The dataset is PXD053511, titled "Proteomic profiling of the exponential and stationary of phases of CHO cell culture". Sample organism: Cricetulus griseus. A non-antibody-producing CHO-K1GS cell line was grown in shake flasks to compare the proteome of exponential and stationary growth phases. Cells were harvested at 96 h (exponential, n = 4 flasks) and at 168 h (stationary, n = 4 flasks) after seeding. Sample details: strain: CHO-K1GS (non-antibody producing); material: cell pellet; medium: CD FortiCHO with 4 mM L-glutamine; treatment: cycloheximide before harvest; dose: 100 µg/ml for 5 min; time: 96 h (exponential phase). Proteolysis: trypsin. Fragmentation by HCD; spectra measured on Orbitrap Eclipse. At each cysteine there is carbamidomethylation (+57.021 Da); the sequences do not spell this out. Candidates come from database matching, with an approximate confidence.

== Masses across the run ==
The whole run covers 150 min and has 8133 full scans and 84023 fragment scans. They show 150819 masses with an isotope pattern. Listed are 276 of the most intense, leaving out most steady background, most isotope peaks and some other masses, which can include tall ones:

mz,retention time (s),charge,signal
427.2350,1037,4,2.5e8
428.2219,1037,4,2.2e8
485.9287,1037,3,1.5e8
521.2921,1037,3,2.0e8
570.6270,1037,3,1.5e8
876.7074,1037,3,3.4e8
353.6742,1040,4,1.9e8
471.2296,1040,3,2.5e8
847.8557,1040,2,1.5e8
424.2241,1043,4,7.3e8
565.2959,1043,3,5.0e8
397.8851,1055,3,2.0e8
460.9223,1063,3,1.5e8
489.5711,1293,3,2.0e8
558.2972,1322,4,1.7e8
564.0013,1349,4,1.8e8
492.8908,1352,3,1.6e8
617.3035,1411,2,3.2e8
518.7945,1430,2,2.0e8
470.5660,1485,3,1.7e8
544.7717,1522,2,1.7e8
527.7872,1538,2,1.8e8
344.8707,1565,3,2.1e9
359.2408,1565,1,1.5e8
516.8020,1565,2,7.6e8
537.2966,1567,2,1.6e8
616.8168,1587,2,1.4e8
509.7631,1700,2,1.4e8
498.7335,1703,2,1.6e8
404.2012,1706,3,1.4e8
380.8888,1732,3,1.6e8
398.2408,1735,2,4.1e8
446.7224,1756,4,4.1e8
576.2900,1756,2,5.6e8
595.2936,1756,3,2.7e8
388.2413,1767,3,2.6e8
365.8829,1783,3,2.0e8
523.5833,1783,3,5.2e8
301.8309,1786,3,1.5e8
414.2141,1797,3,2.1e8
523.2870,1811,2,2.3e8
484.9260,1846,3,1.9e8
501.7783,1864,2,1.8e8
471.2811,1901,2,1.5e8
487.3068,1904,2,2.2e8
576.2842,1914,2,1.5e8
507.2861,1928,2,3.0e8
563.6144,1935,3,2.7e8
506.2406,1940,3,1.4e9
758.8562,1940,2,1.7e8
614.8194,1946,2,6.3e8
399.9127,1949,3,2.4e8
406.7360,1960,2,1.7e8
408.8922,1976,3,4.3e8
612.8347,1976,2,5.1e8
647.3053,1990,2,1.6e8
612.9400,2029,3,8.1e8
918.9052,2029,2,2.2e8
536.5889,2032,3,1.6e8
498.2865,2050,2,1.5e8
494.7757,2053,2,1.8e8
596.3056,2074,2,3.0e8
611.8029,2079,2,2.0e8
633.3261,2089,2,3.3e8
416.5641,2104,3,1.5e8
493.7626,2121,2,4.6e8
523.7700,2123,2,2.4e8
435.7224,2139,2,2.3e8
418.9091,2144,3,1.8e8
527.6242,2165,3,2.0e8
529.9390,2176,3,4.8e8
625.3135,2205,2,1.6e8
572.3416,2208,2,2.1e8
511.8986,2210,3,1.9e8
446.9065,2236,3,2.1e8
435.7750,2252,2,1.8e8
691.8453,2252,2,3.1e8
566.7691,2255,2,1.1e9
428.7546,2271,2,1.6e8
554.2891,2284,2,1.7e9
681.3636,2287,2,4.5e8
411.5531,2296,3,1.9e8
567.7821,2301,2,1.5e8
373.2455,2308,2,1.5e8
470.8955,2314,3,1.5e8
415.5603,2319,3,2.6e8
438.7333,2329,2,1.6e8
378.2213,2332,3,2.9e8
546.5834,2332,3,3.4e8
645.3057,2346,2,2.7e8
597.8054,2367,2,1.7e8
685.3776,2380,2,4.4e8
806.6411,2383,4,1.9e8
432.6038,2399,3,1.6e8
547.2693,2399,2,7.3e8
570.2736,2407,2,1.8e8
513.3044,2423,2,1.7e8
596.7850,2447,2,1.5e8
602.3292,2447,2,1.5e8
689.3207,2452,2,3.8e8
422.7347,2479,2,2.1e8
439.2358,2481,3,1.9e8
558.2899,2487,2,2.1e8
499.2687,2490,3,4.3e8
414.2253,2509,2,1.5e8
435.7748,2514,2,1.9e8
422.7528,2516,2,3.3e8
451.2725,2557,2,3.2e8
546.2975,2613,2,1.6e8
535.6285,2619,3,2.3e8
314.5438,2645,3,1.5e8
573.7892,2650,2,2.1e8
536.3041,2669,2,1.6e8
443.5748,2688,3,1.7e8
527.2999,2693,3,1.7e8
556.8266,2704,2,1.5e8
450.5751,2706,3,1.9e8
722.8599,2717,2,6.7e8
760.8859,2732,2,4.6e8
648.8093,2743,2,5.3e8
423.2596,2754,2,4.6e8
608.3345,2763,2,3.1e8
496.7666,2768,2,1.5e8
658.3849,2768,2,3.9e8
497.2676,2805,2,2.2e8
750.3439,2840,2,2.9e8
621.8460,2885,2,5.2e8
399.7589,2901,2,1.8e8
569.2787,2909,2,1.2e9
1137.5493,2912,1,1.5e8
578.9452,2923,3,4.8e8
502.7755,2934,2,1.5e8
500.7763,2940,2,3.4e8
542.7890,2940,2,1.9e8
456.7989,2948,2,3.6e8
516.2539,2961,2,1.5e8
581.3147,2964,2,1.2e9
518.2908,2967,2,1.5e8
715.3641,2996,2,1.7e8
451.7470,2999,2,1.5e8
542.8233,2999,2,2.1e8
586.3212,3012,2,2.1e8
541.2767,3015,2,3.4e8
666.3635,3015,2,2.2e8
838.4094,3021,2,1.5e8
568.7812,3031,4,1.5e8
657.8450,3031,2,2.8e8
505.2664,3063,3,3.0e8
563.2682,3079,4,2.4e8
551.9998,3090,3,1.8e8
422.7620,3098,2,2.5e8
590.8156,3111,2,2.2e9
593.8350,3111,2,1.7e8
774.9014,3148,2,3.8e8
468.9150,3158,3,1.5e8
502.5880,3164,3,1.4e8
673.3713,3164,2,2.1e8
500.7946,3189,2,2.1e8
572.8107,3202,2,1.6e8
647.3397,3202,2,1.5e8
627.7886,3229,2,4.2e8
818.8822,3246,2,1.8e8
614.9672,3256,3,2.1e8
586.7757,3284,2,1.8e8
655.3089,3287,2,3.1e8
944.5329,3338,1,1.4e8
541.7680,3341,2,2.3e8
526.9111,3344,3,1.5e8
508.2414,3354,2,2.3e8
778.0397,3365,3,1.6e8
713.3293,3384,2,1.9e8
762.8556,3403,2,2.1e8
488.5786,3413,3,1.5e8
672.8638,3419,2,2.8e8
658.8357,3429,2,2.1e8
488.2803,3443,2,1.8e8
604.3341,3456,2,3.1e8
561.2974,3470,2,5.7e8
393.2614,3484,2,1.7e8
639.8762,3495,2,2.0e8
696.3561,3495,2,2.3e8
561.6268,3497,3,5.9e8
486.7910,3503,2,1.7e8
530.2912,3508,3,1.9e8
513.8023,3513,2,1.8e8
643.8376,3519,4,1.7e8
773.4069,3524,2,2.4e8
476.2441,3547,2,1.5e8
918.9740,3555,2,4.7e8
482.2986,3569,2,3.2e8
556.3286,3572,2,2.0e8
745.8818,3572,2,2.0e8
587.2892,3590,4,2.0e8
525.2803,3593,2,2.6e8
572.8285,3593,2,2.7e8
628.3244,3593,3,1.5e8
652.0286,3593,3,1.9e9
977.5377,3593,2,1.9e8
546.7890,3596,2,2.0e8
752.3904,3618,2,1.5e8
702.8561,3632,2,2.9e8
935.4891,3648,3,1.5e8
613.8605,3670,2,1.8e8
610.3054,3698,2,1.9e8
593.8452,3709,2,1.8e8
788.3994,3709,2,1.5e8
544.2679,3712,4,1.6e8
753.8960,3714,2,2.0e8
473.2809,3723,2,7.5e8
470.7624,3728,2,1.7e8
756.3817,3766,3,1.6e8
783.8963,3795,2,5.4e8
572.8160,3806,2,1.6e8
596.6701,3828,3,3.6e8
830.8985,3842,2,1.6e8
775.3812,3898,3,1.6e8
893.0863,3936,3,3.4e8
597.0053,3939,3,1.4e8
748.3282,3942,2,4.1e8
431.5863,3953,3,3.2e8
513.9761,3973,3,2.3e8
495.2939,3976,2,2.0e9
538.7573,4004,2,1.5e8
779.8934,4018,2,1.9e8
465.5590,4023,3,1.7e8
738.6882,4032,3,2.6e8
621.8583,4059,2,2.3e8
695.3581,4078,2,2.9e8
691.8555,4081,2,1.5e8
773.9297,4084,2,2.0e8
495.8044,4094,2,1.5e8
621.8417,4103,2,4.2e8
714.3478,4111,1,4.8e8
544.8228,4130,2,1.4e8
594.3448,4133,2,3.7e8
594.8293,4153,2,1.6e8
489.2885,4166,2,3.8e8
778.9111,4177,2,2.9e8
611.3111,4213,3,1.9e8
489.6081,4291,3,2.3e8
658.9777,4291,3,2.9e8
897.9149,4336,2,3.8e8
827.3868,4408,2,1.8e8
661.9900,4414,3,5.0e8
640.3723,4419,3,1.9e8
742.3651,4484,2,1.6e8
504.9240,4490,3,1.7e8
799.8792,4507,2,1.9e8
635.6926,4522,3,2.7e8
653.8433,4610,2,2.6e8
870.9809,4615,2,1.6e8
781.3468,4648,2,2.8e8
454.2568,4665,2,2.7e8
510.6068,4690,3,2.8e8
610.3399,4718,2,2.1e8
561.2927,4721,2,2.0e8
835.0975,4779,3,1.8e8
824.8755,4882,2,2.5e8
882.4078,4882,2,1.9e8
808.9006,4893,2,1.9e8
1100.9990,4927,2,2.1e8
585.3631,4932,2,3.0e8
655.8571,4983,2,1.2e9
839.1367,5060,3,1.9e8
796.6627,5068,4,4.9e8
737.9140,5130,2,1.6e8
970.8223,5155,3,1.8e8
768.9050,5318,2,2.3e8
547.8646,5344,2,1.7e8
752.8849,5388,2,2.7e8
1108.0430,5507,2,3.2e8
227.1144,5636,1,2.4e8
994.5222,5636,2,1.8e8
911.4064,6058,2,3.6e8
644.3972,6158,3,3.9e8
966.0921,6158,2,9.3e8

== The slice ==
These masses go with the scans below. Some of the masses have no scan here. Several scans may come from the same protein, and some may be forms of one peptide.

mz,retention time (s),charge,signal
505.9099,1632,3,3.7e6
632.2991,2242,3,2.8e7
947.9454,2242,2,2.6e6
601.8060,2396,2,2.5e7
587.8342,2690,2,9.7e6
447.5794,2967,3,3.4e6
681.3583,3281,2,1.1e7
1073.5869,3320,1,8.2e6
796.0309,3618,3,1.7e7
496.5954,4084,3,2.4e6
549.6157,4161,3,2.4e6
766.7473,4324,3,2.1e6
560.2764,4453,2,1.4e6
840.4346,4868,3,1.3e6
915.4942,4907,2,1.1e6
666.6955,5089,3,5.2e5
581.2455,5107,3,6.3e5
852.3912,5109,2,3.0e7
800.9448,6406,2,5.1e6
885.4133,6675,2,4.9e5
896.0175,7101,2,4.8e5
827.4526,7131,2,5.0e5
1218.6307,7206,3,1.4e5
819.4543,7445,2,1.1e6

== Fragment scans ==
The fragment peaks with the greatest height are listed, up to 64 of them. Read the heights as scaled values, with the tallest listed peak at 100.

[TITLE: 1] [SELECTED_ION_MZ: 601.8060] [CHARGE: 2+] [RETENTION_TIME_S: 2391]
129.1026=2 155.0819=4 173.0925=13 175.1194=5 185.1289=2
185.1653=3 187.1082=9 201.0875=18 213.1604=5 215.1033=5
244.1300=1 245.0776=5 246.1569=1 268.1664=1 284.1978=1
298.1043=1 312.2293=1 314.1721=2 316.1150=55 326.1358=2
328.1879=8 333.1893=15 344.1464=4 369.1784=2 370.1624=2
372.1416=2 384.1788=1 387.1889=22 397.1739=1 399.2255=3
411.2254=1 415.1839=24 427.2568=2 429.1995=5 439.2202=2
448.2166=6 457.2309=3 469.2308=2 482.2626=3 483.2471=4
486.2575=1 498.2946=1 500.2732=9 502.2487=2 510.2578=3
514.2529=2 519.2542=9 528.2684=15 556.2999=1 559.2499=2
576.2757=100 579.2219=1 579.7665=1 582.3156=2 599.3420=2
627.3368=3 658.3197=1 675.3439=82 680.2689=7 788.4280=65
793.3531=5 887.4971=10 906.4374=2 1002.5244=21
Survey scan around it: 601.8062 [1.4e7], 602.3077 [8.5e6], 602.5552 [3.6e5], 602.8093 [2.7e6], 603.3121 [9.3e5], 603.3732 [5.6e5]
Best hit: AEDVLVGADSAR
Confidence: firm
Annotated peaks: 175.1194 is y1 +R, 246.1569 is y2 +A, 333.1893 is y3 +S, 448.2166 is y4 +D, 519.2542 is y5 +A, 576.2757 is y6 +G, 675.3439 is y7 +V, 788.4280 is y8 +L, 887.4971 is y9 +V, 1002.5244 is y10 +D, 201.0875 is b2 +AE, 316.1150 is b3 +D, 415.1839 is b4 +V, 528.2684 is b5 +L, 627.3368 is b6 +V, 559.2499 is y6-NH3, 658.3197 is y7-NH3, 298.1043 is b3-H2O, 397.1739 is b4-H2O, 510.2578 is b5-H2O, 173.0925 is a2, 387.1889 is a4, 500.2732 is a5, 599.3420 is a6, 185.1653 is internal-VL-CO, 187.1082 is internal-DV-CO, 213.1604 is internal-VL, 215.1033 is internal-DV, 245.0776 is internal-ED, 312.2293 is internal-VLV, 326.1358 is internal-EDV-H2O, 328.1879 is internal-DVL, 344.1464 is internal-EDV, 427.2568 is internal-DVLV, 457.2309 is internal-EDVL

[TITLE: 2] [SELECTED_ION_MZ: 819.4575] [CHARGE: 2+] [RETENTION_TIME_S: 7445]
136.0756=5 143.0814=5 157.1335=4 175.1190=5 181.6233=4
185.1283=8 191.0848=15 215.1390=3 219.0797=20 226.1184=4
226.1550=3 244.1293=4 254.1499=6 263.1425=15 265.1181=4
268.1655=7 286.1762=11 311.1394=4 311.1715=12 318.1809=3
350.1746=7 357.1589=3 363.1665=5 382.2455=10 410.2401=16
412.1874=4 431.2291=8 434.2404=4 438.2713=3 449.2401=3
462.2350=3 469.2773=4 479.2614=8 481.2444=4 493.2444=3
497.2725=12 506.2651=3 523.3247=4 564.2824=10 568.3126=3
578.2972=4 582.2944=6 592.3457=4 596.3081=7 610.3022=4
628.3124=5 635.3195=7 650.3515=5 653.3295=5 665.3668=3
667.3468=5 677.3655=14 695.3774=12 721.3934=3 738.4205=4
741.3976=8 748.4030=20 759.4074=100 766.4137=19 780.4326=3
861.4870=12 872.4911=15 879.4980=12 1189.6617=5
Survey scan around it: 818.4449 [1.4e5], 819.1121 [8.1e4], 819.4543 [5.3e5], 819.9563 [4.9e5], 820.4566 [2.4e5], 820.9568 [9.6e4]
Best hit: ALTYFVALPGVGVSML
Confidence: firm
Annotated peaks: 263.1425 is y2 +ML, 350.1746 is y3 +S, 506.2651 is y5 +GV, 759.4074 is y8 +PGV, 872.4911 is y9 +L, 185.1283 is b2 +AL, 286.1762 is b3 +T, 449.2401 is b4 +Y, 596.3081 is b5 +F, 695.3774 is b6 +V, 766.4137 is b7 +A, 879.4980 is b8 +L, 1189.6617 is b12, 741.3976 is y8-H2O, 268.1655 is b3-H2O, 431.2291 is b4-H2O, 578.2972 is b5-H2O, 677.3655 is b6-H2O, 748.4030 is b7-H2O, 861.4870 is b8-H2O, 157.1335 is a2, 568.3126 is a5, 738.4205 is a7, 191.0848 is internal-SM-CO, 215.1390 is internal-LT, 219.0797 is internal-SM, 226.1184 is internal-GVS-H2O, 244.1293 is internal-GVS, 254.1499 is internal-PGV, 265.1181 is internal-TY, 311.1394 is internal-YF, 311.1715 is internal-PGVG, 318.1809 is internal-FVA, 410.2401 is internal-PGVGV, 412.1874 is internal-TYF, 481.2444 is internal-YFVA, 497.2725 is internal-PGVGVS, 136.0756 is imm(Y)

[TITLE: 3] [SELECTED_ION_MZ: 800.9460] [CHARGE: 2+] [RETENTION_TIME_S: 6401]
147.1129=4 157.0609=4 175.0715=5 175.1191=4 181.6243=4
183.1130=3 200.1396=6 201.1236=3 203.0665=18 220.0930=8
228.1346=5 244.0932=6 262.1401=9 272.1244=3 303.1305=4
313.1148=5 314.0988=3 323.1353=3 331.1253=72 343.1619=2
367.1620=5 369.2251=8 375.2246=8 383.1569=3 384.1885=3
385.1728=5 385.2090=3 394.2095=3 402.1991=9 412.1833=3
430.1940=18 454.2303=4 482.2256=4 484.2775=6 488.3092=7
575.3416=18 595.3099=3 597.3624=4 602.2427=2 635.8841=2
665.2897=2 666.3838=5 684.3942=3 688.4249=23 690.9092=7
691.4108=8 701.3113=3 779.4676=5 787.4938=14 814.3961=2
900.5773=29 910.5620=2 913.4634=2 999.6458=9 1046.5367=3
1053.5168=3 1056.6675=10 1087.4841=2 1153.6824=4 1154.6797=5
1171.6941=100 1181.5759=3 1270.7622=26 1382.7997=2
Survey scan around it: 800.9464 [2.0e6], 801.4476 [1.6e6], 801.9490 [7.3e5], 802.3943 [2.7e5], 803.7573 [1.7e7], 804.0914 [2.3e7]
Best hit: TVGGDLVEKVDLIDK
Confidence: good
Annotated peaks: 147.1129 is y1 +K, 262.1401 is y2 +D, 375.2246 is y3 +I, 488.3092 is y4 +L, 1171.6941 is y10, 201.1236 is b2 +TV, 430.1940 is b5 +GGD, 684.3942 is y6-H2O, 1153.6824 is y10-H2O, 183.1130 is b2-H2O, 412.1833 is b5-H2O, 402.1991 is a5, 343.1619 is internal-GGDL, 385.2090 is internal-GDLV, 1154.6797 is y10-H2O iso1

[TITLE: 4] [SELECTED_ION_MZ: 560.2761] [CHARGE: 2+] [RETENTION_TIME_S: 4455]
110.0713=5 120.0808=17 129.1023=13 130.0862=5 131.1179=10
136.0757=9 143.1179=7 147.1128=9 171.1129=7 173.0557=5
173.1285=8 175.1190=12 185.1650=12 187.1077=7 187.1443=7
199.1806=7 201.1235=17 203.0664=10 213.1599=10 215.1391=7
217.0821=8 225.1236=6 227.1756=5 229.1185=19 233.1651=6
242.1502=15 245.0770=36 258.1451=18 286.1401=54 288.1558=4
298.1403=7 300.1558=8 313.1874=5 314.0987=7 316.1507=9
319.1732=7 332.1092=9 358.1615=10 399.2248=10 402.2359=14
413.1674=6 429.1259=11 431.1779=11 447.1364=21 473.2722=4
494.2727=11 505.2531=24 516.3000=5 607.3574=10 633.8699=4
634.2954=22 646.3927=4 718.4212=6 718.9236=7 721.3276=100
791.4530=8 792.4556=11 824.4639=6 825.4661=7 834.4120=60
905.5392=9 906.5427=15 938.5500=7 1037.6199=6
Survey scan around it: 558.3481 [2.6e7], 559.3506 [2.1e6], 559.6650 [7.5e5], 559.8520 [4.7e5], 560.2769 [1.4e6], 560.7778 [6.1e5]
Best hit: DGLLSEWSGR
Confidence: firm
Annotated peaks: 175.1190 is y1 +R, 319.1732 is y3 +SG, 505.2531 is y4 +W, 634.2954 is y5 +E, 721.3276 is y6 +S, 834.4120 is y7 +L, 173.0557 is b2 +DG, 286.1401 is b3 +L, 399.2248 is b4 +L, 258.1451 is a3

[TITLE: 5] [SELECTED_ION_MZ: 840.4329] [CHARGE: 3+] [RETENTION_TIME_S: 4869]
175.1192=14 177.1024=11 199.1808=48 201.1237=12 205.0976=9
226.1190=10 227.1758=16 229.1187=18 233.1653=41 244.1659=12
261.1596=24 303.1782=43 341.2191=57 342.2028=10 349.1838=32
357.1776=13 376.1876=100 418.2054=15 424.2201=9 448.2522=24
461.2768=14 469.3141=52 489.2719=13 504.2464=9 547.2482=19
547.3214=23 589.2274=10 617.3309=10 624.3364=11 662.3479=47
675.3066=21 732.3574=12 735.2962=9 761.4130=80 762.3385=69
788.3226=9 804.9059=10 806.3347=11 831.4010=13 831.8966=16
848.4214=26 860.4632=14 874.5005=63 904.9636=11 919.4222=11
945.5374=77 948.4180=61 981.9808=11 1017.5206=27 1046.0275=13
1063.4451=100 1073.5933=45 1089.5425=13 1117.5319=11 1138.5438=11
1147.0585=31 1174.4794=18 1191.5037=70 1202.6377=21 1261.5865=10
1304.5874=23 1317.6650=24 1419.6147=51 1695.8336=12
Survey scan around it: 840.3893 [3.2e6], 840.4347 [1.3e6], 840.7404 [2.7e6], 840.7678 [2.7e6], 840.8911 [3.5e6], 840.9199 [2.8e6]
Best hit: LIDSGPQLSGSLDYNVVHSLYNK
Confidence: firm
Annotated peaks: 261.1596 is y2 +NK, 424.2201 is y3 +Y, 624.3364 is y5 +SL, 860.4632 is y7 +VH, 804.9059 is y14++, 1695.8336 is y15 +S, 848.4214 is y15++, 904.9636 is y16++ +L, 1017.5206 is y18++ +PQ, 1046.0275 is y19++ +G, 1089.5425 is y20++ +S, 1147.0585 is y21++ +D, 227.1758 is b2 +LI, 342.2028 is b3 +D, 1138.5438 is y21-NH3++, 199.1808 is a2
Apparently also in the isolation window: IFDLQDWSQEDQR, charge 2, m/z 840.39; its peaks: 175.1192 is y1, 303.1782 is y2, 376.1876 is b3, 418.2054 is y3, 489.2719 is b4, 547.2482 is y4, 617.3309 is b5, 675.3066 is y5, 732.3574 is b6, 762.3385 is y6, 948.4180 is y7, 1063.4451 is y8, 1191.5037 is y9, 1304.5874 is y10, 1419.6147 is y11

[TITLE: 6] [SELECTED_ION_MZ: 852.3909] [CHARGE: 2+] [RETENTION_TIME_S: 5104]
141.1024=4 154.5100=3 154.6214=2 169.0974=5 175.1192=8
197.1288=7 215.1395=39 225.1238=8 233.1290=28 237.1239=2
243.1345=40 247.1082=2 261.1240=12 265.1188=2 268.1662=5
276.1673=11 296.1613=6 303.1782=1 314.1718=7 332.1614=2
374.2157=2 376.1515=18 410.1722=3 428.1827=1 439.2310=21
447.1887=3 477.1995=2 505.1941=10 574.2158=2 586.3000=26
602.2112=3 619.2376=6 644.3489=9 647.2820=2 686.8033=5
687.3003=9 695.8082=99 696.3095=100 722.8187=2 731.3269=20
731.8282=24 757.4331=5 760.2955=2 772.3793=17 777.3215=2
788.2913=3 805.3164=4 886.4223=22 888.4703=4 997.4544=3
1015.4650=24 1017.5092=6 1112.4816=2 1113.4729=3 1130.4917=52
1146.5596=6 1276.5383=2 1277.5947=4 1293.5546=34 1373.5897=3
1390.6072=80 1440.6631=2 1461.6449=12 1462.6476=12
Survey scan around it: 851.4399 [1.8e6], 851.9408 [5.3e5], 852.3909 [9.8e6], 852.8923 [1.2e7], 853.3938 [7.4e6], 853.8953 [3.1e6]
Best hit: ELAPYDENWFYTR
Confidence: firm
Annotated peaks: 175.1192 is y1 +R, 276.1673 is y2 +T, 439.2310 is y3 +Y, 586.3000 is y4 +F, 772.3793 is y5 +W, 886.4223 is y6 +N, 1015.4650 is y7 +E, 1130.4917 is y8 +D, 1293.5546 is y9 +Y, 647.2820 is y9++, 1390.6072 is y10 +P, 695.8082 is y10++, 1461.6449 is y11 +A, 731.3269 is y11++, 243.1345 is b2 +EL, 314.1718 is b3 +A, 997.4544 is y7-H2O, 1112.4816 is y8-H2O, 1113.4729 is y8-NH3, 1276.5383 is y9-NH3, 1373.5897 is y10-NH3, 686.8033 is y10-H2O++, 687.3003 is y10-NH3++, 722.8187 is y11-NH3++, 225.1238 is b2-H2O, 296.1613 is b3-H2O, 215.1395 is a2, 141.1024 is internal-AP-CO, 169.0974 is internal-AP, 233.1290 is internal-PY-CO, 237.1239 is internal-YT-CO, 247.1082 is internal-YT-H2O, 261.1240 is internal-PY, 265.1188 is internal-YT, 332.1614 is internal-APY, 376.1515 is internal-PYD, 447.1887 is internal-APYD, 505.1941 is internal-PYDE, 619.2376 is internal-PYDEN, 805.3164 is internal-PYDENW, 696.3095 is y10++ iso1, 731.8282 is y11++ iso1, 1462.6476 is y11 iso1

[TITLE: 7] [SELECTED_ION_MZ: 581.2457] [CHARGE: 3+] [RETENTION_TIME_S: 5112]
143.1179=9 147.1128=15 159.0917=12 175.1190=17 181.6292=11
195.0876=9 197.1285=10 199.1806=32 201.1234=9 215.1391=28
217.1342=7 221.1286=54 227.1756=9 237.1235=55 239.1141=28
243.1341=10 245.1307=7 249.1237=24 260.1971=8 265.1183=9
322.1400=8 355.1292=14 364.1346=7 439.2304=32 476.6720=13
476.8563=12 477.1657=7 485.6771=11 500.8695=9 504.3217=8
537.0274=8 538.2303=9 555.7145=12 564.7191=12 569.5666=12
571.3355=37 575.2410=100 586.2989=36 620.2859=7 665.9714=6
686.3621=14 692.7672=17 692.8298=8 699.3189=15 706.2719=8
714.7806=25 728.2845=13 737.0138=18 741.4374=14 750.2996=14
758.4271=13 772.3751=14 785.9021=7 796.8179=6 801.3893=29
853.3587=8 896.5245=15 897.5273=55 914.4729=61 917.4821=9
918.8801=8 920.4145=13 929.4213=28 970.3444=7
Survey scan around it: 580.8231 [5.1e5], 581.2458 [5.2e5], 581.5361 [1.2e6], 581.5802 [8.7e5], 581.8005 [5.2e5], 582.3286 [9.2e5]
Compared with scan 6, this peptide measures about 37.95 Da heavier. Recurring here: that scan's b2, y1, y3, y4 and y5. Moved by the same mass, divided by the ion's charge: scan 6's y10++ to 714.7806, y11++ to 750.2996.
Best hit: ELAPYDENWFYTR + a calcium ion in place of two protons (+37.947 Da) (site open)
Confidence: good
Annotated peaks: 175.1190 is y1 +R, 439.2304 is y3 +YT, 586.2989 is y4 +F, 772.3751 is y5 +W, 714.7806 is y10++, 476.8563 is y10+++, 750.2996 is y11++ +A, 538.2303 is y12+++ +L, 243.1341 is b2 +EL, 970.3444 is b8, 706.2719 is y10-NH3++, 215.1391 is a2, 575.2410 is p-H2O+++, 159.0917 is imm(W)

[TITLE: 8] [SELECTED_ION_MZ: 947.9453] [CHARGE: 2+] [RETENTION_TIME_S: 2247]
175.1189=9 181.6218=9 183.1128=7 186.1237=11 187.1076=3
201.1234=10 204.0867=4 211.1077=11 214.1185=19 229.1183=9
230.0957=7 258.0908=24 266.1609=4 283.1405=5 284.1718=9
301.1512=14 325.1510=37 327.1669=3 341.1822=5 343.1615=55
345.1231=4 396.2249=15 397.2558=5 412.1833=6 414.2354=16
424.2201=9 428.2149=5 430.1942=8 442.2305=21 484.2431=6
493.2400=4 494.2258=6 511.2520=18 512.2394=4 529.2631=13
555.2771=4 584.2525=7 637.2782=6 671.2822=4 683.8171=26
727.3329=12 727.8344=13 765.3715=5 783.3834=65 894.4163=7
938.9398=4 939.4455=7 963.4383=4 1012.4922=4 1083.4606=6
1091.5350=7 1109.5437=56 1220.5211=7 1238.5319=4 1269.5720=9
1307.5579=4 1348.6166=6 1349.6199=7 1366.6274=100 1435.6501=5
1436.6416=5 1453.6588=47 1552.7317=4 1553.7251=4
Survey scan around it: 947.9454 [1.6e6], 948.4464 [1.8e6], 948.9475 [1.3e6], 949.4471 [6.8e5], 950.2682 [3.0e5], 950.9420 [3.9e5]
Best hit: EVNVSPCPTQPCELHK
Confidence: firm
Annotated peaks: 284.1718 is y2 +HK, 397.2558 is y3 +L, 783.3834 is y6 +PCE, 1012.4922 is y8 +TQ, 1109.5437 is y9 +P, 555.2771 is y9++, 1269.5720 is y10 +C, 1366.6274 is y11 +P, 683.8171 is y11++, 1453.6588 is y12 +S, 727.3329 is y12++, 1552.7317 is y13 +V, 229.1183 is b2 +EV, 343.1615 is b3 +N, 442.2305 is b4 +V, 529.2631 is b5 +S, 266.1609 is y2-H2O, 765.3715 is y6-H2O, 894.4163 is y7-NH3, 1091.5350 is y9-H2O, 1348.6166 is y11-H2O, 1435.6501 is y12-H2O, 1436.6416 is y12-NH3, 211.1077 is b2-H2O, 325.1510 is b3-H2O, 424.2201 is b4-H2O, 511.2520 is b5-H2O, 512.2394 is b5-NH3, 201.1234 is a2, 414.2354 is a4, 938.9398 is p-H2O++, 186.1237 is internal-VN-CO, 187.1076 is internal-VS, 214.1185 is internal-VN, 230.0957 is internal-PC-CO, 258.0908 is internal-PC, 283.1405 is internal-NVS-H2O, 301.1512 is internal-NVS, 327.1669 is internal-PTQ, 345.1231 is internal-SPC, 584.2525 is internal-PCPTQ, 637.2782 is internal-PCELH, 727.8344 is y12++ iso1, 939.4455 is p-H2O++ iso1, 1349.6199 is y11-H2O iso1, 1553.7251 is y13 iso1

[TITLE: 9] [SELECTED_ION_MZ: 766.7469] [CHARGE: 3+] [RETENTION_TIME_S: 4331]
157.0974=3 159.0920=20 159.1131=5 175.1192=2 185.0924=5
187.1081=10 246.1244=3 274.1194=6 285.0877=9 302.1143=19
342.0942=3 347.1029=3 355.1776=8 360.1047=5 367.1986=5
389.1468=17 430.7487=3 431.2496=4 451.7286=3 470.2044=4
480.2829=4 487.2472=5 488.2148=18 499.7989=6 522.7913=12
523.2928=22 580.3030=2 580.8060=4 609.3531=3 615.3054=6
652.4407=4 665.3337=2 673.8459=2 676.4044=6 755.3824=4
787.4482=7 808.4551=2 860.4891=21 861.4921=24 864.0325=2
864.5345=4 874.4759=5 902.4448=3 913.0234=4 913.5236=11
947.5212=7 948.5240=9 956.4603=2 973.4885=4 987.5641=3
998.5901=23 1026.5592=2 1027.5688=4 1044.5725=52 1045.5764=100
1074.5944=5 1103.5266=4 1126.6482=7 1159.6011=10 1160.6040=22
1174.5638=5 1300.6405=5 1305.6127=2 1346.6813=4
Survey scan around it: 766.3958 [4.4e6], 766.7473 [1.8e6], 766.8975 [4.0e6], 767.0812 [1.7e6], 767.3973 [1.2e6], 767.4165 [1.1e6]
Best hit: GSRPAASQFAAQGAPGSVVELLGK
Confidence: good
Annotated peaks: 159.1131 is y3++ +LGK, 998.5901 is y10, 499.7989 is y10++, 1126.6482 is y12 +GA, 755.3824 is b8, 902.4448 is b9 +F, 451.7286 is b9++, 973.4885 is b10 +A, 487.2472 is b10++, 615.3054 is b13++ +AQG, 1300.6405 is b14 +A, 187.1081 is y2-NH3, 956.4603 is b10-NH3

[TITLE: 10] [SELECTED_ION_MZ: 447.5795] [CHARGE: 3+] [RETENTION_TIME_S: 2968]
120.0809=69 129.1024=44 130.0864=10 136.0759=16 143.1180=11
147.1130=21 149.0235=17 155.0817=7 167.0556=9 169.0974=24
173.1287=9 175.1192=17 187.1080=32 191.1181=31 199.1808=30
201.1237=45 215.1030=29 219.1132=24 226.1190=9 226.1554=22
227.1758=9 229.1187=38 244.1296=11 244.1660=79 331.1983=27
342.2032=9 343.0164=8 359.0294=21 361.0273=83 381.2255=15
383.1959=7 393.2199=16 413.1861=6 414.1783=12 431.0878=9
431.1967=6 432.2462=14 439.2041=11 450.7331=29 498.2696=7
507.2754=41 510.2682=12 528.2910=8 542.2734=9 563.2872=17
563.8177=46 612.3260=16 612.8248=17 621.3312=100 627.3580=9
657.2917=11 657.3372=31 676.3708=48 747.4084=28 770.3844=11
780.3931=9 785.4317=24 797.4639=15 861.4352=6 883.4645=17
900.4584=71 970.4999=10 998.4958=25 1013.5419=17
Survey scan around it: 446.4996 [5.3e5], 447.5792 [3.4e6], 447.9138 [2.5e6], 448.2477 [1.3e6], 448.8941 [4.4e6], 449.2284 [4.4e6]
Best hit: VDLIDKFEHPK
Confidence: firm
Annotated peaks: 147.1130 is y1 +K, 244.1660 is y2 +P, 381.2255 is y3 +H, 191.1181 is y3++, 510.2682 is y4 +E, 657.3372 is y5 +F, 785.4317 is y6 +K, 393.2199 is y6++, 900.4584 is y7 +D, 450.7331 is y7++, 1013.5419 is y8 +I, 507.2754 is y8++, 563.8177 is y9++ +L, 621.3312 is y10++ +D, 215.1030 is b2 +VD, 129.1024 is y1-H2O, 130.0864 is y1-NH3, 226.1554 is y2-H2O, 498.2696 is y8-H2O++, 612.3260 is y10-H2O++, 187.1080 is a2, 199.1808 is internal-LI-CO, 201.1237 is internal-DL-CO, 227.1758 is internal-LI, 229.1187 is internal-DL, 244.1296 is internal-DK, 342.2032 is internal-DLI, 414.1783 is internal-FEH, 542.2734 is internal-KFEH, 120.0809 is imm(F), 612.8248 is y10-H2O++ iso1
Apparently also in the isolation window: FALMTPSK, charge 2, m/z 447.74; its peaks: 219.1132 is b2, 331.1983 is y3, 432.2462 is y4, 563.2872 is y5, 676.3708 is y6, 747.4084 is y7

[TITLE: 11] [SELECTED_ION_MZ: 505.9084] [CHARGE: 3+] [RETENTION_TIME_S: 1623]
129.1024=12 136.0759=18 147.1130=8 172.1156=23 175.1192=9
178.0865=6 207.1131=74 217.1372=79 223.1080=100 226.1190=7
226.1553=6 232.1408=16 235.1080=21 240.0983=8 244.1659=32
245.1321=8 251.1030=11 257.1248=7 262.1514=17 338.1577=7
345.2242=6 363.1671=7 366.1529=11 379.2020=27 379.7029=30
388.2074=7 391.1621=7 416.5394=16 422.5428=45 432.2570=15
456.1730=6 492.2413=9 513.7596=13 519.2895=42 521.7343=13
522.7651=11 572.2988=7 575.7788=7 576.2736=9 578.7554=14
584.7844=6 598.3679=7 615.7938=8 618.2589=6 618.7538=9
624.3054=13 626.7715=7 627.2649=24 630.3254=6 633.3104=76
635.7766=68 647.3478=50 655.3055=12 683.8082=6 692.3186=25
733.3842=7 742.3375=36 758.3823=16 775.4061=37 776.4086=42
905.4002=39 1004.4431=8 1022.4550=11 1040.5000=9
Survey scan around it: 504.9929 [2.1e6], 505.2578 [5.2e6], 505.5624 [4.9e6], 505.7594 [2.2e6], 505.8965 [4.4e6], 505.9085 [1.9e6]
Best hit: SYPQDDHTNLTPK
Confidence: fair
Annotated peaks: 147.1130 is y1 +K, 244.1659 is y2 +P, 1040.5000 is y9, 584.7844 is y10++ +Q, 633.3104 is y11++ +P, 422.5428 is y11+++, 251.1030 is b2 +SY, 129.1024 is y1-H2O, 226.1553 is y2-H2O, 575.7788 is y10-H2O++, 576.2736 is y10-NH3++, 624.3054 is y11-H2O++, 223.1080 is a2, 456.1730 is internal-PQDD, 136.0759 is imm(Y)

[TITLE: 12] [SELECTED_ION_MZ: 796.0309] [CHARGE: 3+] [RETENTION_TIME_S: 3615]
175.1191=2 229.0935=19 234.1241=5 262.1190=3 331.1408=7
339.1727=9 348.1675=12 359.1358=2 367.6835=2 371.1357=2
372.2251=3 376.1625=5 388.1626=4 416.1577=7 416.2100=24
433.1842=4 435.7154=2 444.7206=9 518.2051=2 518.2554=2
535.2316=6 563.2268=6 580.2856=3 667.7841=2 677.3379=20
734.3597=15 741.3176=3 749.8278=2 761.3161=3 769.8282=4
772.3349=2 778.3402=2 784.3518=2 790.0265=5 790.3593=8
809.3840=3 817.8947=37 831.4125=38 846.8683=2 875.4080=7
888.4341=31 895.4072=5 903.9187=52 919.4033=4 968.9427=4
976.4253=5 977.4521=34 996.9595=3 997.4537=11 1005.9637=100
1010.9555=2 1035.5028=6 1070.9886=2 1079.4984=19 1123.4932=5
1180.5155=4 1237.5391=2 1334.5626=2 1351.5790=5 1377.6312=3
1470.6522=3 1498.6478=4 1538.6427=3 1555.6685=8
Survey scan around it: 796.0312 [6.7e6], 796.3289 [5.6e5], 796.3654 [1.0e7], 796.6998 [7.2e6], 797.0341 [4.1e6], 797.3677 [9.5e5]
Best hit: WSEVSYSYRPEMHGQSWTR
Confidence: tentative
Annotated peaks: 175.1191 is y1 +R, 677.3379 is y5, 339.1727 is y5++, 734.3597 is y6 +G, 367.6835 is y6++, 919.4033 is b15++, 749.8278 is b12-NH3++, 846.8683 is b14-NH3++, 790.0265 is p-H2O+++, 790.3593 is p-NH3+++

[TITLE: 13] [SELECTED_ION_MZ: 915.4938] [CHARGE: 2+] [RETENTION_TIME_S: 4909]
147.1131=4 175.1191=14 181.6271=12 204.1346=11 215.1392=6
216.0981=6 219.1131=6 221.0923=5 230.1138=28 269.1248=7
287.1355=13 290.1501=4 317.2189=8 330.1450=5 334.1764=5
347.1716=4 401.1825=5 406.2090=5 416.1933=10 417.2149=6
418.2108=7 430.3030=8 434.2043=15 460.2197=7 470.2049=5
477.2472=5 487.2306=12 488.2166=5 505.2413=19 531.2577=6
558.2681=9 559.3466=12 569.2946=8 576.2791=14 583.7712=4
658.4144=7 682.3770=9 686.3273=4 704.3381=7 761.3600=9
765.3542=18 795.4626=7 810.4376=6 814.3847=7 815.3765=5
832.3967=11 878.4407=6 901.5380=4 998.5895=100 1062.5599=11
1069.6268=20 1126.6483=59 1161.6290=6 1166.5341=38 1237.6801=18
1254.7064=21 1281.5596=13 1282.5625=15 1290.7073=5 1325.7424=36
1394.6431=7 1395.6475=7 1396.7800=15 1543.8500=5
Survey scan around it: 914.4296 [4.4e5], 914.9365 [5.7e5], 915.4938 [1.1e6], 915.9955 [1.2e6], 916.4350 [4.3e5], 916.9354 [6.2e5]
Compared with scan 9, the neutral mass is about 468.25 Da lighter. Recurring here: scan 9's y10 and y12. Moved by the same mass: scan 9's b8 to 287.1355 (b3 here), b9 to 434.2043 (b4 here), b10 to 505.2413 (b5 here), b14 to 832.3967 (b9 here).
Best hit: ASQFAAQGAPGSVVELLGK
Confidence: firm
Annotated peaks: 147.1131 is y1 +K, 204.1346 is y2 +G, 317.2189 is y3 +L, 430.3030 is y4 +L, 559.3466 is y5 +E, 658.4144 is y6 +V, 901.5380 is y9 +GSV, 998.5895 is y10 +P, 1069.6268 is y11 +A, 1126.6483 is y12 +G, 1254.7064 is y13 +Q, 1325.7424 is y14 +A, 1396.7800 is y15 +A, 1543.8500 is y16 +F, 287.1355 is b3 +ASQ, 434.2043 is b4 +F, 505.2413 is b5 +A, 576.2791 is b6 +A, 704.3381 is b7 +Q, 761.3600 is b8 +G, 832.3967 is b9 +A, 1237.6801 is y13-NH3, 269.1248 is b3-H2O, 416.1933 is b4-H2O, 487.2306 is b5-H2O, 488.2166 is b5-NH3, 558.2681 is b6-H2O, 686.3273 is b7-H2O, 814.3847 is b9-H2O, 815.3765 is b9-NH3, 406.2090 is a4, 477.2472 is a5, 216.0981 is internal-SQ, 219.1131 is internal-FA, 290.1501 is internal-FAA, 347.1716 is internal-QFA, 418.2108 is internal-QFAA, 569.2946 is internal-PGSVVE

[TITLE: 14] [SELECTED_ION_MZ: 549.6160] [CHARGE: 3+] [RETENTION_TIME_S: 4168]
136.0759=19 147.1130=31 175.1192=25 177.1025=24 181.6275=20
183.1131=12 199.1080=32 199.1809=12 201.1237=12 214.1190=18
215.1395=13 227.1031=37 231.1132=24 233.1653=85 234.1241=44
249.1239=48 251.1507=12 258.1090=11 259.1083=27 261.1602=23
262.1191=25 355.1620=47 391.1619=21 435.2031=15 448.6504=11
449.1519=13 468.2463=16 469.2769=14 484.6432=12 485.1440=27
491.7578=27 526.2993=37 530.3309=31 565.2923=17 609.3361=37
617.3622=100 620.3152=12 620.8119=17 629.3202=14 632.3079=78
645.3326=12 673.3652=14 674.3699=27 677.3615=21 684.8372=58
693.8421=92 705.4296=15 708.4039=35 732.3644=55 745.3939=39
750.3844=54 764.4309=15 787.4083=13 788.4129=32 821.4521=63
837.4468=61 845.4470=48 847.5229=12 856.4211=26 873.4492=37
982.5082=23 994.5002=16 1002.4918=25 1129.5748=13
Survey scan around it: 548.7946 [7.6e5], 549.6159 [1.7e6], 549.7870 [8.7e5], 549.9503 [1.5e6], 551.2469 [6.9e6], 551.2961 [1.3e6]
Best hit: FLEQFHLSDINQR
Confidence: firm
Annotated peaks: 175.1192 is y1 +R, 645.3326 is y5, 732.3644 is y6 +S, 845.4470 is y7 +L, 982.5082 is y8 +H, 491.7578 is y8++, 1129.5748 is y9 +F, 565.2923 is y9++, 629.3202 is y10++ +Q, 693.8421 is y11++ +E, 750.3844 is y12++ +L, 261.1602 is b2 +FL, 620.3152 is y10-H2O++, 620.8119 is y10-NH3++, 684.8372 is y11-H2O++, 233.1653 is a2

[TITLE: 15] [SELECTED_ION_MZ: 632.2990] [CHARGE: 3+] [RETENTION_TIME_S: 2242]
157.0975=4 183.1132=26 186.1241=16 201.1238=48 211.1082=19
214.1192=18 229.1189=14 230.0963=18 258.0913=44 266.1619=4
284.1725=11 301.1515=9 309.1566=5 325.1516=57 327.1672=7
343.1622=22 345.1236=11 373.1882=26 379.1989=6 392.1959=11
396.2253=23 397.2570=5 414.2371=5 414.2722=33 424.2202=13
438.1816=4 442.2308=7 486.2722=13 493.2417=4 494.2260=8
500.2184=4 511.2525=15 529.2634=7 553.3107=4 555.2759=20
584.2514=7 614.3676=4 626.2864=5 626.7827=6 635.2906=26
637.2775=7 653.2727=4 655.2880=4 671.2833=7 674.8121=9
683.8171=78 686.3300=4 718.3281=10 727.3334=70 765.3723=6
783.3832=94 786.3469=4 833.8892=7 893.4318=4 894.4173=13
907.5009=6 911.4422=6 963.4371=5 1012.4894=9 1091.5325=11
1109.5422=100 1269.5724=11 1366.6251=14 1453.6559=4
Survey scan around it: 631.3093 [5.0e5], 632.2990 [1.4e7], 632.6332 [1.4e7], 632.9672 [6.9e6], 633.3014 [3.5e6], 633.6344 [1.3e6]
Same neutral mass as scan 8, in a different charge state and at about the same time. Recurring here: scan 8's y8, y9, y9++, y10, y11, y11++, y12 and y12++.
Best hit: EVNVSPCPTQPCELHK
Confidence: firm
Annotated peaks: 284.1725 is y2 +HK, 397.2570 is y3 +L, 686.3300 is y5 +CE, 783.3832 is y6 +P, 392.1959 is y6++, 911.4422 is y7 +Q, 1012.4894 is y8 +T, 1109.5422 is y9 +P, 555.2759 is y9++, 1269.5724 is y10 +C, 635.2906 is y10++, 1366.6251 is y11 +P, 683.8171 is y11++, 1453.6559 is y12 +S, 727.3334 is y12++, 833.8892 is y14++ +NV, 229.1189 is b2 +EV, 343.1622 is b3 +N, 442.2308 is b4 +V, 529.2634 is b5 +S, 786.3469 is b7 +PC, 266.1619 is y2-H2O, 765.3723 is y6-H2O, 893.4318 is y7-H2O, 894.4173 is y7-NH3, 1091.5325 is y9-H2O, 626.7827 is y10-NH3++, 674.8121 is y11-H2O++, 718.3281 is y12-H2O++, 211.1082 is b2-H2O, 325.1516 is b3-H2O, 424.2202 is b4-H2O, 511.2525 is b5-H2O, 201.1238 is a2, 414.2371 is a4, 186.1241 is internal-VN-CO, 214.1192 is internal-VN, 230.0963 is internal-PC-CO, 258.0913 is internal-PC, 301.1515 is internal-NVS, 309.1566 is internal-PTQ-H2O, 327.1672 is internal-PTQ, 345.1236 is internal-SPC, 500.2184 is internal-PCEL, 584.2514 is internal-PCPTQ, 637.2775 is internal-PCELH

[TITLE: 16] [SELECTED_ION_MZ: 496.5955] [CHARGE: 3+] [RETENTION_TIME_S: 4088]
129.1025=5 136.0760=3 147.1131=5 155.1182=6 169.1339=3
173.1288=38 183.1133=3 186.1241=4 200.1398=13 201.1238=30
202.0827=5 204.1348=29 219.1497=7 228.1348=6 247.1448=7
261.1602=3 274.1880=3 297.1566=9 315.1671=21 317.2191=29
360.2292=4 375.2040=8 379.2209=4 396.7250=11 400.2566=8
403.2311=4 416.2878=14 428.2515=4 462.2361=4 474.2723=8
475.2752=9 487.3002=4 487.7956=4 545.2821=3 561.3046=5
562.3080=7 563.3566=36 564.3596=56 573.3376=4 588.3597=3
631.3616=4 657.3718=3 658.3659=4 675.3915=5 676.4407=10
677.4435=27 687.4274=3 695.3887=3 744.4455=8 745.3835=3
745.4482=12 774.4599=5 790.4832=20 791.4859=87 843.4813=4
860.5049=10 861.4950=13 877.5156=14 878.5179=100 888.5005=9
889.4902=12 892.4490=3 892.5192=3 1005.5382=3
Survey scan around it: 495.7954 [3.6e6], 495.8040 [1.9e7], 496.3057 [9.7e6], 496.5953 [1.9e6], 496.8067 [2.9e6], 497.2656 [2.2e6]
Best hit: LMTHLFGDGLEVR
Confidence: good
Annotated peaks: 274.1880 is y2 +VR, 403.2311 is y3 +E, 573.3376 is y5 +GL, 745.3835 is y7 +GD, 892.4490 is y8 +F, 1005.5382 is y9 +L
Apparently also in the isolation window: LSNIFVIGK, charge 2, m/z 495.80; its peaks: 147.1131 is y1, 201.1238 is b2, 204.1348 is y2, 315.1671 is b3, 317.2191 is y3, 416.2878 is y4, 428.2515 is b4, 563.3566 is y5, 676.4407 is y6, 790.4832 is y7, 877.5156 is y8

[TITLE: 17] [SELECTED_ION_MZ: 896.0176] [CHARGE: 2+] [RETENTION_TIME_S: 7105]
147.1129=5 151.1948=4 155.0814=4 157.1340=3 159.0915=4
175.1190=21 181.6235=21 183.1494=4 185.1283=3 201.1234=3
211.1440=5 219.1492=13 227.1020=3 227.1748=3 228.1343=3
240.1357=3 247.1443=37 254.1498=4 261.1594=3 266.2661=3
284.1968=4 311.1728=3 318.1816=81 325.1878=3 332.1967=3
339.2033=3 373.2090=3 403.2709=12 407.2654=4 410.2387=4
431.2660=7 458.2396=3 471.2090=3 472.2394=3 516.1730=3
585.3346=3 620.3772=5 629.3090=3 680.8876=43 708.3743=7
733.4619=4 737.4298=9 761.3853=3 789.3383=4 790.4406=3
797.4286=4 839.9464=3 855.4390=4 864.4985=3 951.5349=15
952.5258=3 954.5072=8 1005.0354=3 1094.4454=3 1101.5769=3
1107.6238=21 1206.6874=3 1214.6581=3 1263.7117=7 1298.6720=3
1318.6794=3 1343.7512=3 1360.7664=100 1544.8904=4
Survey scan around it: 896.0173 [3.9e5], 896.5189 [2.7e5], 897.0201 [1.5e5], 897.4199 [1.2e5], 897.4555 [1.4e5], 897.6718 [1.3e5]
Best hit: FVALPGVGVSMLNVFLK
Confidence: firm
Annotated peaks: 147.1129 is y1 +K, 407.2654 is y3 +FL, 620.3772 is y5 +NV, 733.4619 is y6 +L, 864.4985 is y7 +M, 951.5349 is y8 +S, 1107.6238 is y10 +GV, 1206.6874 is y11 +V, 1263.7117 is y12 +G, 1360.7664 is y13 +P, 680.8876 is y13++, 737.4298 is y14++ +L, 1544.8904 is y15 +A, 247.1443 is b2 +FV, 318.1816 is b3 +A, 431.2660 is b4 +L, 585.3346 is b6 +PG, 1343.7512 is y13-NH3, 219.1492 is a2, 403.2709 is a4, 155.0814 is internal-PG, 157.1340 is internal-AL-CO, 183.1494 is internal-LP-CO, 185.1283 is internal-AL, 211.1440 is internal-LP, 228.1343 is internal-LN, 254.1498 is internal-PGV, 261.1594 is internal-FL, 284.1968 is internal-VAL, 311.1728 is internal-PGVG, 339.2033 is internal-ALPG, 410.2387 is internal-PGVGV

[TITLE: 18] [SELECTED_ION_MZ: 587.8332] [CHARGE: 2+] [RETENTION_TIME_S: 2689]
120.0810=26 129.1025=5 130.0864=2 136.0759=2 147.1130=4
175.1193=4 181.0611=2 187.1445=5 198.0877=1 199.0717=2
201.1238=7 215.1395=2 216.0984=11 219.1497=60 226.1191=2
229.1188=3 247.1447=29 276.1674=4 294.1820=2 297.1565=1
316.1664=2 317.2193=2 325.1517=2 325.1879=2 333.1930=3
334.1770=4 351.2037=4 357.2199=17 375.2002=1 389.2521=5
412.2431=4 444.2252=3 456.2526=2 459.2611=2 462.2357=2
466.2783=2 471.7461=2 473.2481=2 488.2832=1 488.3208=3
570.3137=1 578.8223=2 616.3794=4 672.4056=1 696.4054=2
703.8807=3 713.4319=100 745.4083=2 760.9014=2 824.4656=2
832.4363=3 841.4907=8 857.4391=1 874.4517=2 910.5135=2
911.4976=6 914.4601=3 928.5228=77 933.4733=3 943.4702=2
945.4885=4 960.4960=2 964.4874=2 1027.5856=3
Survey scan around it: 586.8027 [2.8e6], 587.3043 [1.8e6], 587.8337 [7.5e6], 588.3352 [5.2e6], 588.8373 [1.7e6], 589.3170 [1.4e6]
Best hit: FVSQPQVLTR
Confidence: firm
Annotated peaks: 175.1193 is y1 +R, 276.1674 is y2 +T, 389.2521 is y3 +L, 488.3208 is y4 +V, 616.3794 is y5 +Q, 713.4319 is y6 +P, 357.2199 is y6++, 841.4907 is y7 +Q, 928.5228 is y8 +S, 1027.5856 is y9 +V, 247.1447 is b2 +FV, 334.1770 is b3 +S, 462.2357 is b4 +Q, 696.4054 is y6-NH3, 824.4656 is y7-NH3, 412.2431 is y7-H2O++, 910.5135 is y8-H2O, 911.4976 is y8-NH3, 456.2526 is y8-NH3++, 316.1664 is b3-H2O, 444.2252 is b4-H2O, 219.1497 is a2, 187.1445 is internal-LT-CO, 198.0877 is internal-SQ-H2O, 215.1395 is internal-LT, 216.0984 is internal-SQ, 226.1191 is internal-QP, 325.1879 is internal-PQV, 120.0810 is imm(F)

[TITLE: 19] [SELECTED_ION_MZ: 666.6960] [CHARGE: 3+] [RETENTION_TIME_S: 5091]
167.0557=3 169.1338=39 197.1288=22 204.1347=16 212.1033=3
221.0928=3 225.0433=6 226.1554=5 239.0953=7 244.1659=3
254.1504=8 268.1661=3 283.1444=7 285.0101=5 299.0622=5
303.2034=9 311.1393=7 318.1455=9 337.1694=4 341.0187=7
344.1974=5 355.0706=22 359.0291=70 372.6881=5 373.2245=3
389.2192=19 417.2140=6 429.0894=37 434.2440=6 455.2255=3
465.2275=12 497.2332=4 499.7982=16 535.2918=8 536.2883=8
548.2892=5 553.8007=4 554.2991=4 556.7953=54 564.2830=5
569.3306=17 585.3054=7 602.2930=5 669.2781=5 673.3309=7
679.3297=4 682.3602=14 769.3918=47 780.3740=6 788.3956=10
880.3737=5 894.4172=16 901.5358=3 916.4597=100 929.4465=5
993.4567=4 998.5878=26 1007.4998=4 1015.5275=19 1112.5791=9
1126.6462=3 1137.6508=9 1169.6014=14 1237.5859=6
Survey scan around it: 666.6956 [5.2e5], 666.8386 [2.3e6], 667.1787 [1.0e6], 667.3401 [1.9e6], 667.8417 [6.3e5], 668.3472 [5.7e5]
Compared with scan 13, the neutral mass is about 168.09 Da heavier. Shared peaks include scan 13's y2, y9, y10 and y12. Moved by the same mass: that scan's b3 to 455.2255 (b5 here), b4 to 602.2930 (b6 here), b5 to 673.3309 (b7 here), b8 to 929.4465 (b10 here).
Best hit: PAASQFAAQGAPGSVVELLGK
Confidence: good
Annotated peaks: 204.1347 is y2 +GK, 901.5358 is y9, 998.5878 is y10 +P, 499.7982 is y10++, 1126.6462 is y12 +GA, 455.2255 is b5, 602.2930 is b6 +F, 673.3309 is b7 +A, 929.4465 is b10 +AQG

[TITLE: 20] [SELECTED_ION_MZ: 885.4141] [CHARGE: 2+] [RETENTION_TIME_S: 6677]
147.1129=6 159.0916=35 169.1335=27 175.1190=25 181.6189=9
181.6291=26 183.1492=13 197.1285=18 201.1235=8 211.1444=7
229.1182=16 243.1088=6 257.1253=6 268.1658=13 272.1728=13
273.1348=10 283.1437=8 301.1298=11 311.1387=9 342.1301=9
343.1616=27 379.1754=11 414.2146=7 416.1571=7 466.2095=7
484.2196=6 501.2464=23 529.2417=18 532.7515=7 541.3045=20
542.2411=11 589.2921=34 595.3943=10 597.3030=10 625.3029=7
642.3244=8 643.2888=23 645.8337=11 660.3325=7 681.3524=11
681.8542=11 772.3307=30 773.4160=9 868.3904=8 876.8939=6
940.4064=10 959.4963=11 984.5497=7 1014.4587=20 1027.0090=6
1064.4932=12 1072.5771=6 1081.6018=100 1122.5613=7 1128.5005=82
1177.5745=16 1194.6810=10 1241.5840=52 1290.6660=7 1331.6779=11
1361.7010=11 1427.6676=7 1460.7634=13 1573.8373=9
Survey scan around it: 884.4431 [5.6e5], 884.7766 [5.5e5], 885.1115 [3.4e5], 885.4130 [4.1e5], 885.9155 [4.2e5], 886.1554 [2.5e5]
Best hit: (+42.01)-KGWDAM(+15.99)EYDEKLAR
Confidence: tentative
Lower-ranked matches: K(+42.01)GWDAM(+15.99)EYDEKLAR, speculative
Annotated peaks (top candidate): 175.1190 is y1 +R, 1241.5840 is y10, 414.2146 is b3 +(+42.01)-KGW, 529.2417 is b4 +D, 501.2464 is a4, 876.8939 is p-NH3++, 159.0916 is imm(W)

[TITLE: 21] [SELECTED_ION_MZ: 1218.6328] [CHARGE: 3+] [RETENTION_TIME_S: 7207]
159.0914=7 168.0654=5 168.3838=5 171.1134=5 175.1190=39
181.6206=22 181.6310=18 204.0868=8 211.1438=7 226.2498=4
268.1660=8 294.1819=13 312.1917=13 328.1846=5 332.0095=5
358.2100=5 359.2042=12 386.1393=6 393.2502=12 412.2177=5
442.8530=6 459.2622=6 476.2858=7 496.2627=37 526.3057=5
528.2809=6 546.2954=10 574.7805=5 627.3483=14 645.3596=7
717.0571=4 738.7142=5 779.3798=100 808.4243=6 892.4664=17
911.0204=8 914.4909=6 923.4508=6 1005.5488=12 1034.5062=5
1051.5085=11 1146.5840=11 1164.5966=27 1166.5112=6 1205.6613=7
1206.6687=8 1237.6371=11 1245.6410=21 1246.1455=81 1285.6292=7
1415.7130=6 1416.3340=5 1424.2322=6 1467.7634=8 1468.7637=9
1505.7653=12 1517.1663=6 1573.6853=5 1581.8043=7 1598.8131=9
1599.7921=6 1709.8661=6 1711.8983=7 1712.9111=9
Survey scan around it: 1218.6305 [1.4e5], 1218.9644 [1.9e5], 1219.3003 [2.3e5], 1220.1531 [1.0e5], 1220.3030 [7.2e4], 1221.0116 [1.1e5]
Best hit: TPLFSVYDQLPPVVTTWQNFDSLLIPADHPSR
Confidence: firm
Annotated peaks: 175.1190 is y1 +R, 359.2042 is y3 +PS, 496.2627 is y4 +H, 779.3798 is y7 +PAD, 892.4664 is y8 +I, 1005.5488 is y9 +L, 1205.6613 is y11 +SL, 1467.7634 is y13 +FD, 1581.8043 is y14 +N, 1709.8661 is y15 +Q, 1245.6410 is y22++, 312.1917 is b3 +TPL, 459.2622 is b4 +F, 546.2954 is b5 +S, 645.3596 is b6 +V, 808.4243 is b7 +Y, 923.4508 is b8 +D, 1051.5085 is b9 +Q, 1164.5966 is b10 +L, 294.1819 is b3-H2O, 528.2809 is b5-H2O, 627.3483 is b6-H2O, 1146.5840 is b10-H2O, 171.1134 is a2, 211.1438 is internal-PL, 358.2100 is internal-PLF, 393.2502 is internal-PPVV, 159.0914 is imm(W), 1206.6687 is y11 iso1, 1468.7637 is y13 iso1

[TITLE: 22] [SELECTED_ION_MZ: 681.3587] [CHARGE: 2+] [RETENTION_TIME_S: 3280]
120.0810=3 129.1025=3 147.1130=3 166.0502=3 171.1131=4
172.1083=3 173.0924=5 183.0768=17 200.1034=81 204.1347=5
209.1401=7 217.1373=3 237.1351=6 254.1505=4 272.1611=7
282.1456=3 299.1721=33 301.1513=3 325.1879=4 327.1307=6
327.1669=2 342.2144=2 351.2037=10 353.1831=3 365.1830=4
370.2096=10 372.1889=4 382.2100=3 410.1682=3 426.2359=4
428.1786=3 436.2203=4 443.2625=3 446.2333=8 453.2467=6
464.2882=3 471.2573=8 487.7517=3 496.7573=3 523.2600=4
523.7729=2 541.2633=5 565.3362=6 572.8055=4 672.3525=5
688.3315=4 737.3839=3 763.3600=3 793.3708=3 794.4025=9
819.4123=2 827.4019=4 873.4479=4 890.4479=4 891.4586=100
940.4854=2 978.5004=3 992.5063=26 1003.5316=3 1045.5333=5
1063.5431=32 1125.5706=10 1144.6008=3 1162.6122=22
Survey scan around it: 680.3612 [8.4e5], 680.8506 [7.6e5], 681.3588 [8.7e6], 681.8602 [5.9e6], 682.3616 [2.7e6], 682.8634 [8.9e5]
Best hit: AQVATPGGDTIFGK
Confidence: firm
Annotated peaks: 147.1130 is y1 +K, 204.1347 is y2 +G, 351.2037 is y3 +F, 464.2882 is y4 +I, 565.3362 is y5 +T, 737.3839 is y7 +GD, 794.4025 is y8 +G, 891.4586 is y9 +P, 446.2333 is y9++, 992.5063 is y10 +T, 496.7573 is y10++, 1063.5431 is y11 +A, 1162.6122 is y12 +V, 200.1034 is b2 +AQ, 299.1721 is b3 +V, 370.2096 is b4 +A, 471.2573 is b5 +T, 129.1025 is y1-H2O, 873.4479 is y9-H2O, 487.7517 is y10-H2O++, 1045.5333 is y11-H2O, 1144.6008 is y12-H2O, 572.8055 is y12-H2O++, 183.0768 is b2-NH3, 282.1456 is b3-NH3, 353.1831 is b4-NH3, 453.2467 is b5-H2O, 172.1083 is a2, 342.2144 is a4, 443.2625 is a5, 672.3525 is p-H2O++, 171.1131 is internal-VA, 173.0924 is internal-AT, 254.1505 is internal-VAT-H2O, 272.1611 is internal-VAT, 327.1307 is internal-PGGD, 327.1669 is internal-ATPG, 428.1786 is internal-PGGDT, 541.2633 is internal-PGGDTI, 120.0810 is imm(F)

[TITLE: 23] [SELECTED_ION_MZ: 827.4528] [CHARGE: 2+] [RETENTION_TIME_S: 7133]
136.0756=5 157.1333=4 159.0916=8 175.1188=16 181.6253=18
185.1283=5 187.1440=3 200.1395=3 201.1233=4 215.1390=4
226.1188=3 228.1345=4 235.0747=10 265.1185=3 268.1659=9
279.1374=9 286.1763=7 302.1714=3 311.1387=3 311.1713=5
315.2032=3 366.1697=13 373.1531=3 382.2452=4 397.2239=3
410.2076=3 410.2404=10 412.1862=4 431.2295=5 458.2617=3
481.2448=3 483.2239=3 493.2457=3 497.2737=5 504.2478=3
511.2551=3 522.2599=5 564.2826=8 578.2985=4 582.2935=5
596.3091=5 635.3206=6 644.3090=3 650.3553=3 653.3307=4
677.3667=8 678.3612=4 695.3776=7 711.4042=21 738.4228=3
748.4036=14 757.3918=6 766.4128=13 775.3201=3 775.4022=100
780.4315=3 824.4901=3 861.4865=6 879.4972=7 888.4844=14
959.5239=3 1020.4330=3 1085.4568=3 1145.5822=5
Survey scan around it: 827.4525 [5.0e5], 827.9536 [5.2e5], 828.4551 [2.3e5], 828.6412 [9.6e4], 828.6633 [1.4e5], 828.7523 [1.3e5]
Compared with scan 2, the neutral mass is about 15.99 Da heavier. Recurring here: that scan's b2, b3, b5, b6, b7 and b8. Moved by the same mass: that scan's y2 to 279.1374, y3 to 366.1697, y5 to 522.2599, y8 to 775.4022, y9 to 888.4844.
Best hit: ALTYFVALPGVGVSM(+15.99)L
Confidence: firm
Annotated peaks: 279.1374 is y2 +M(+15.99)L, 366.1697 is y3 +S, 522.2599 is y5 +GV, 775.4022 is y8 +PGV, 888.4844 is y9 +L, 959.5239 is y10 +A, 185.1283 is b2 +AL, 286.1763 is b3 +T, 596.3091 is b5 +YF, 695.3776 is b6 +V, 766.4128 is b7 +A, 879.4972 is b8 +L, 215.1390 is y2-CH4SO, 302.1714 is y3-CH4SO, 458.2617 is y5-CH4SO, 504.2478 is y5-H2O, 711.4042 is y8-CH4SO, 757.3918 is y8-H2O, 824.4901 is y9-CH4SO, 268.1659 is b3-H2O, 431.2295 is b4-H2O, 578.2985 is b5-H2O, 677.3667 is b6-H2O, 748.4036 is b7-H2O, 861.4865 is b8-H2O, 157.1333 is a2, 738.4228 is a7, 235.0747 is internal-SM(+15.99), 265.1185 is internal-TY, 311.1387 is internal-YF, 311.1713 is internal-PGVG, 410.2076 is internal-YFV, 410.2404 is internal-PGVGV, 412.1862 is internal-TYF, 481.2448 is internal-YFVA, 497.2737 is internal-PGVGVS, 511.2551 is internal-TYFV, 136.0756 is imm(Y)

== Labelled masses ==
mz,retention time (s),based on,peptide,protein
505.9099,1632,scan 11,SYPQDDHTNLTPK (uncertain),"Phenylalanine--tRNA ligase, mitochondrial (G3GZ27), if the peptide is right"
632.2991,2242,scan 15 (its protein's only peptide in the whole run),EVNVSPCPTQPCELHK,NPC2 (rests on one peptide)
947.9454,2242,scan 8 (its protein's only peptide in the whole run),EVNVSPCPTQPCELHK,NPC2 (rests on one peptide)
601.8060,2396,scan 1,AEDVLVGADSAR,Syngr2
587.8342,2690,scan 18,FVSQPQVLTR,Syngr2
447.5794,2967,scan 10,VDLIDKFEHPK,"Phenylalanine--tRNA ligase, mitochondrial (G3GZ27)"
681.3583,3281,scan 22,AQVATPGGDTIFGK,Hint1
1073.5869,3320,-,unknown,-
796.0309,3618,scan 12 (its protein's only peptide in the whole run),WSEVSYSYRPEMHGQSWTR (uncertain),"Usp6nl, if the peptide is right (rests on one peptide)"
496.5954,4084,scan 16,LMTHLFGDGLEVR,"Phenylalanine--tRNA ligase, mitochondrial (G3GZ27)"
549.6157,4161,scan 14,FLEQFHLSDINQR,"Phenylalanine--tRNA ligase, mitochondrial (G3GZ27)"
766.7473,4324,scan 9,GSRPAASQFAAQGAPGSVVELLGK,"Phenylalanine--tRNA ligase, mitochondrial (G3GZ27)"
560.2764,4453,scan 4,DGLLSEWSGR,Protein FAM91A1 isoform X7 (A0A9J7GJ86)
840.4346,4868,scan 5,LIDSGPQLSGSLDYNVVHSLYNK,Protein FAM91A1 isoform X7 (A0A9J7GJ86)
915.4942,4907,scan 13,ASQFAAQGAPGSVVELLGK,"Phenylalanine--tRNA ligase, mitochondrial (G3GZ27)"
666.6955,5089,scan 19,PAASQFAAQGAPGSVVELLGK,"Phenylalanine--tRNA ligase, mitochondrial (G3GZ27)"
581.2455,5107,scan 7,"ELAPYDENWFYTR plus a calcium ion in place of two protons (+37.947 Da), site not determined",Small ribosomal subunit protein eS19 (A0A061HVT8)
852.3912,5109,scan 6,ELAPYDENWFYTR,Small ribosomal subunit protein eS19 (A0A061HVT8)
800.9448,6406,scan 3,TVGGDLVEKVDLIDK,"Phenylalanine--tRNA ligase, mitochondrial (G3GZ27)"
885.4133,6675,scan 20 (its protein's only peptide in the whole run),(+42.01)-KGWDAM(+15.99)EYDEKLAR (only a guess),"Melanocyte-stimulating hormone receptor (A0A061IBA2), if the peptide is right (rests on one peptide)"
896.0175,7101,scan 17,FVALPGVGVSMLNVFLK,Cytochrome c oxidase subunit (A0A3L7HME4)
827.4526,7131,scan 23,ALTYFVALPGVGVSM(+15.99)L,Cytochrome c oxidase subunit (A0A3L7HME4)
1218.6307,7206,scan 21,TPLFSVYDQLPPVVTTWQNFDSLLIPADHPSR,"Phenylalanine--tRNA ligase, mitochondrial (G3GZ27)"
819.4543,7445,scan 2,ALTYFVALPGVGVSML,Cytochrome c oxidase subunit (A0A3L7HME4)

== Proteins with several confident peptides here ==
- Scans 1 and 18: 2 peptides of Synaptogyrin (Syngr2, A0A3L7H9W6). These scans cover residues 20-29 and 135-146 of its 224 residues.
- Scans 2, 17 and 23: 2 peptides of Cytochrome c oxidase subunit (A0A3L7HME4). These scans cover residues 86-106 of its 155 residues.
- Scans 3, 9, 10, 13, 14, 16, 19 and 21: 8 peptides of Phenylalanine--tRNA ligase, mitochondrial (I79_003078, G3GZ27). These scans cover residues 33-56, 107-138, 250-262, 339-351 and 387-406 of its 451 residues. Scan 11 may belong here too.
- Scans 4 and 5: 2 peptides of Protein FAM91A1 isoform X7 (LOC103158860, A0A9J7GJ86). These scans cover residues 196-218 and 816-825 of its 838 residues.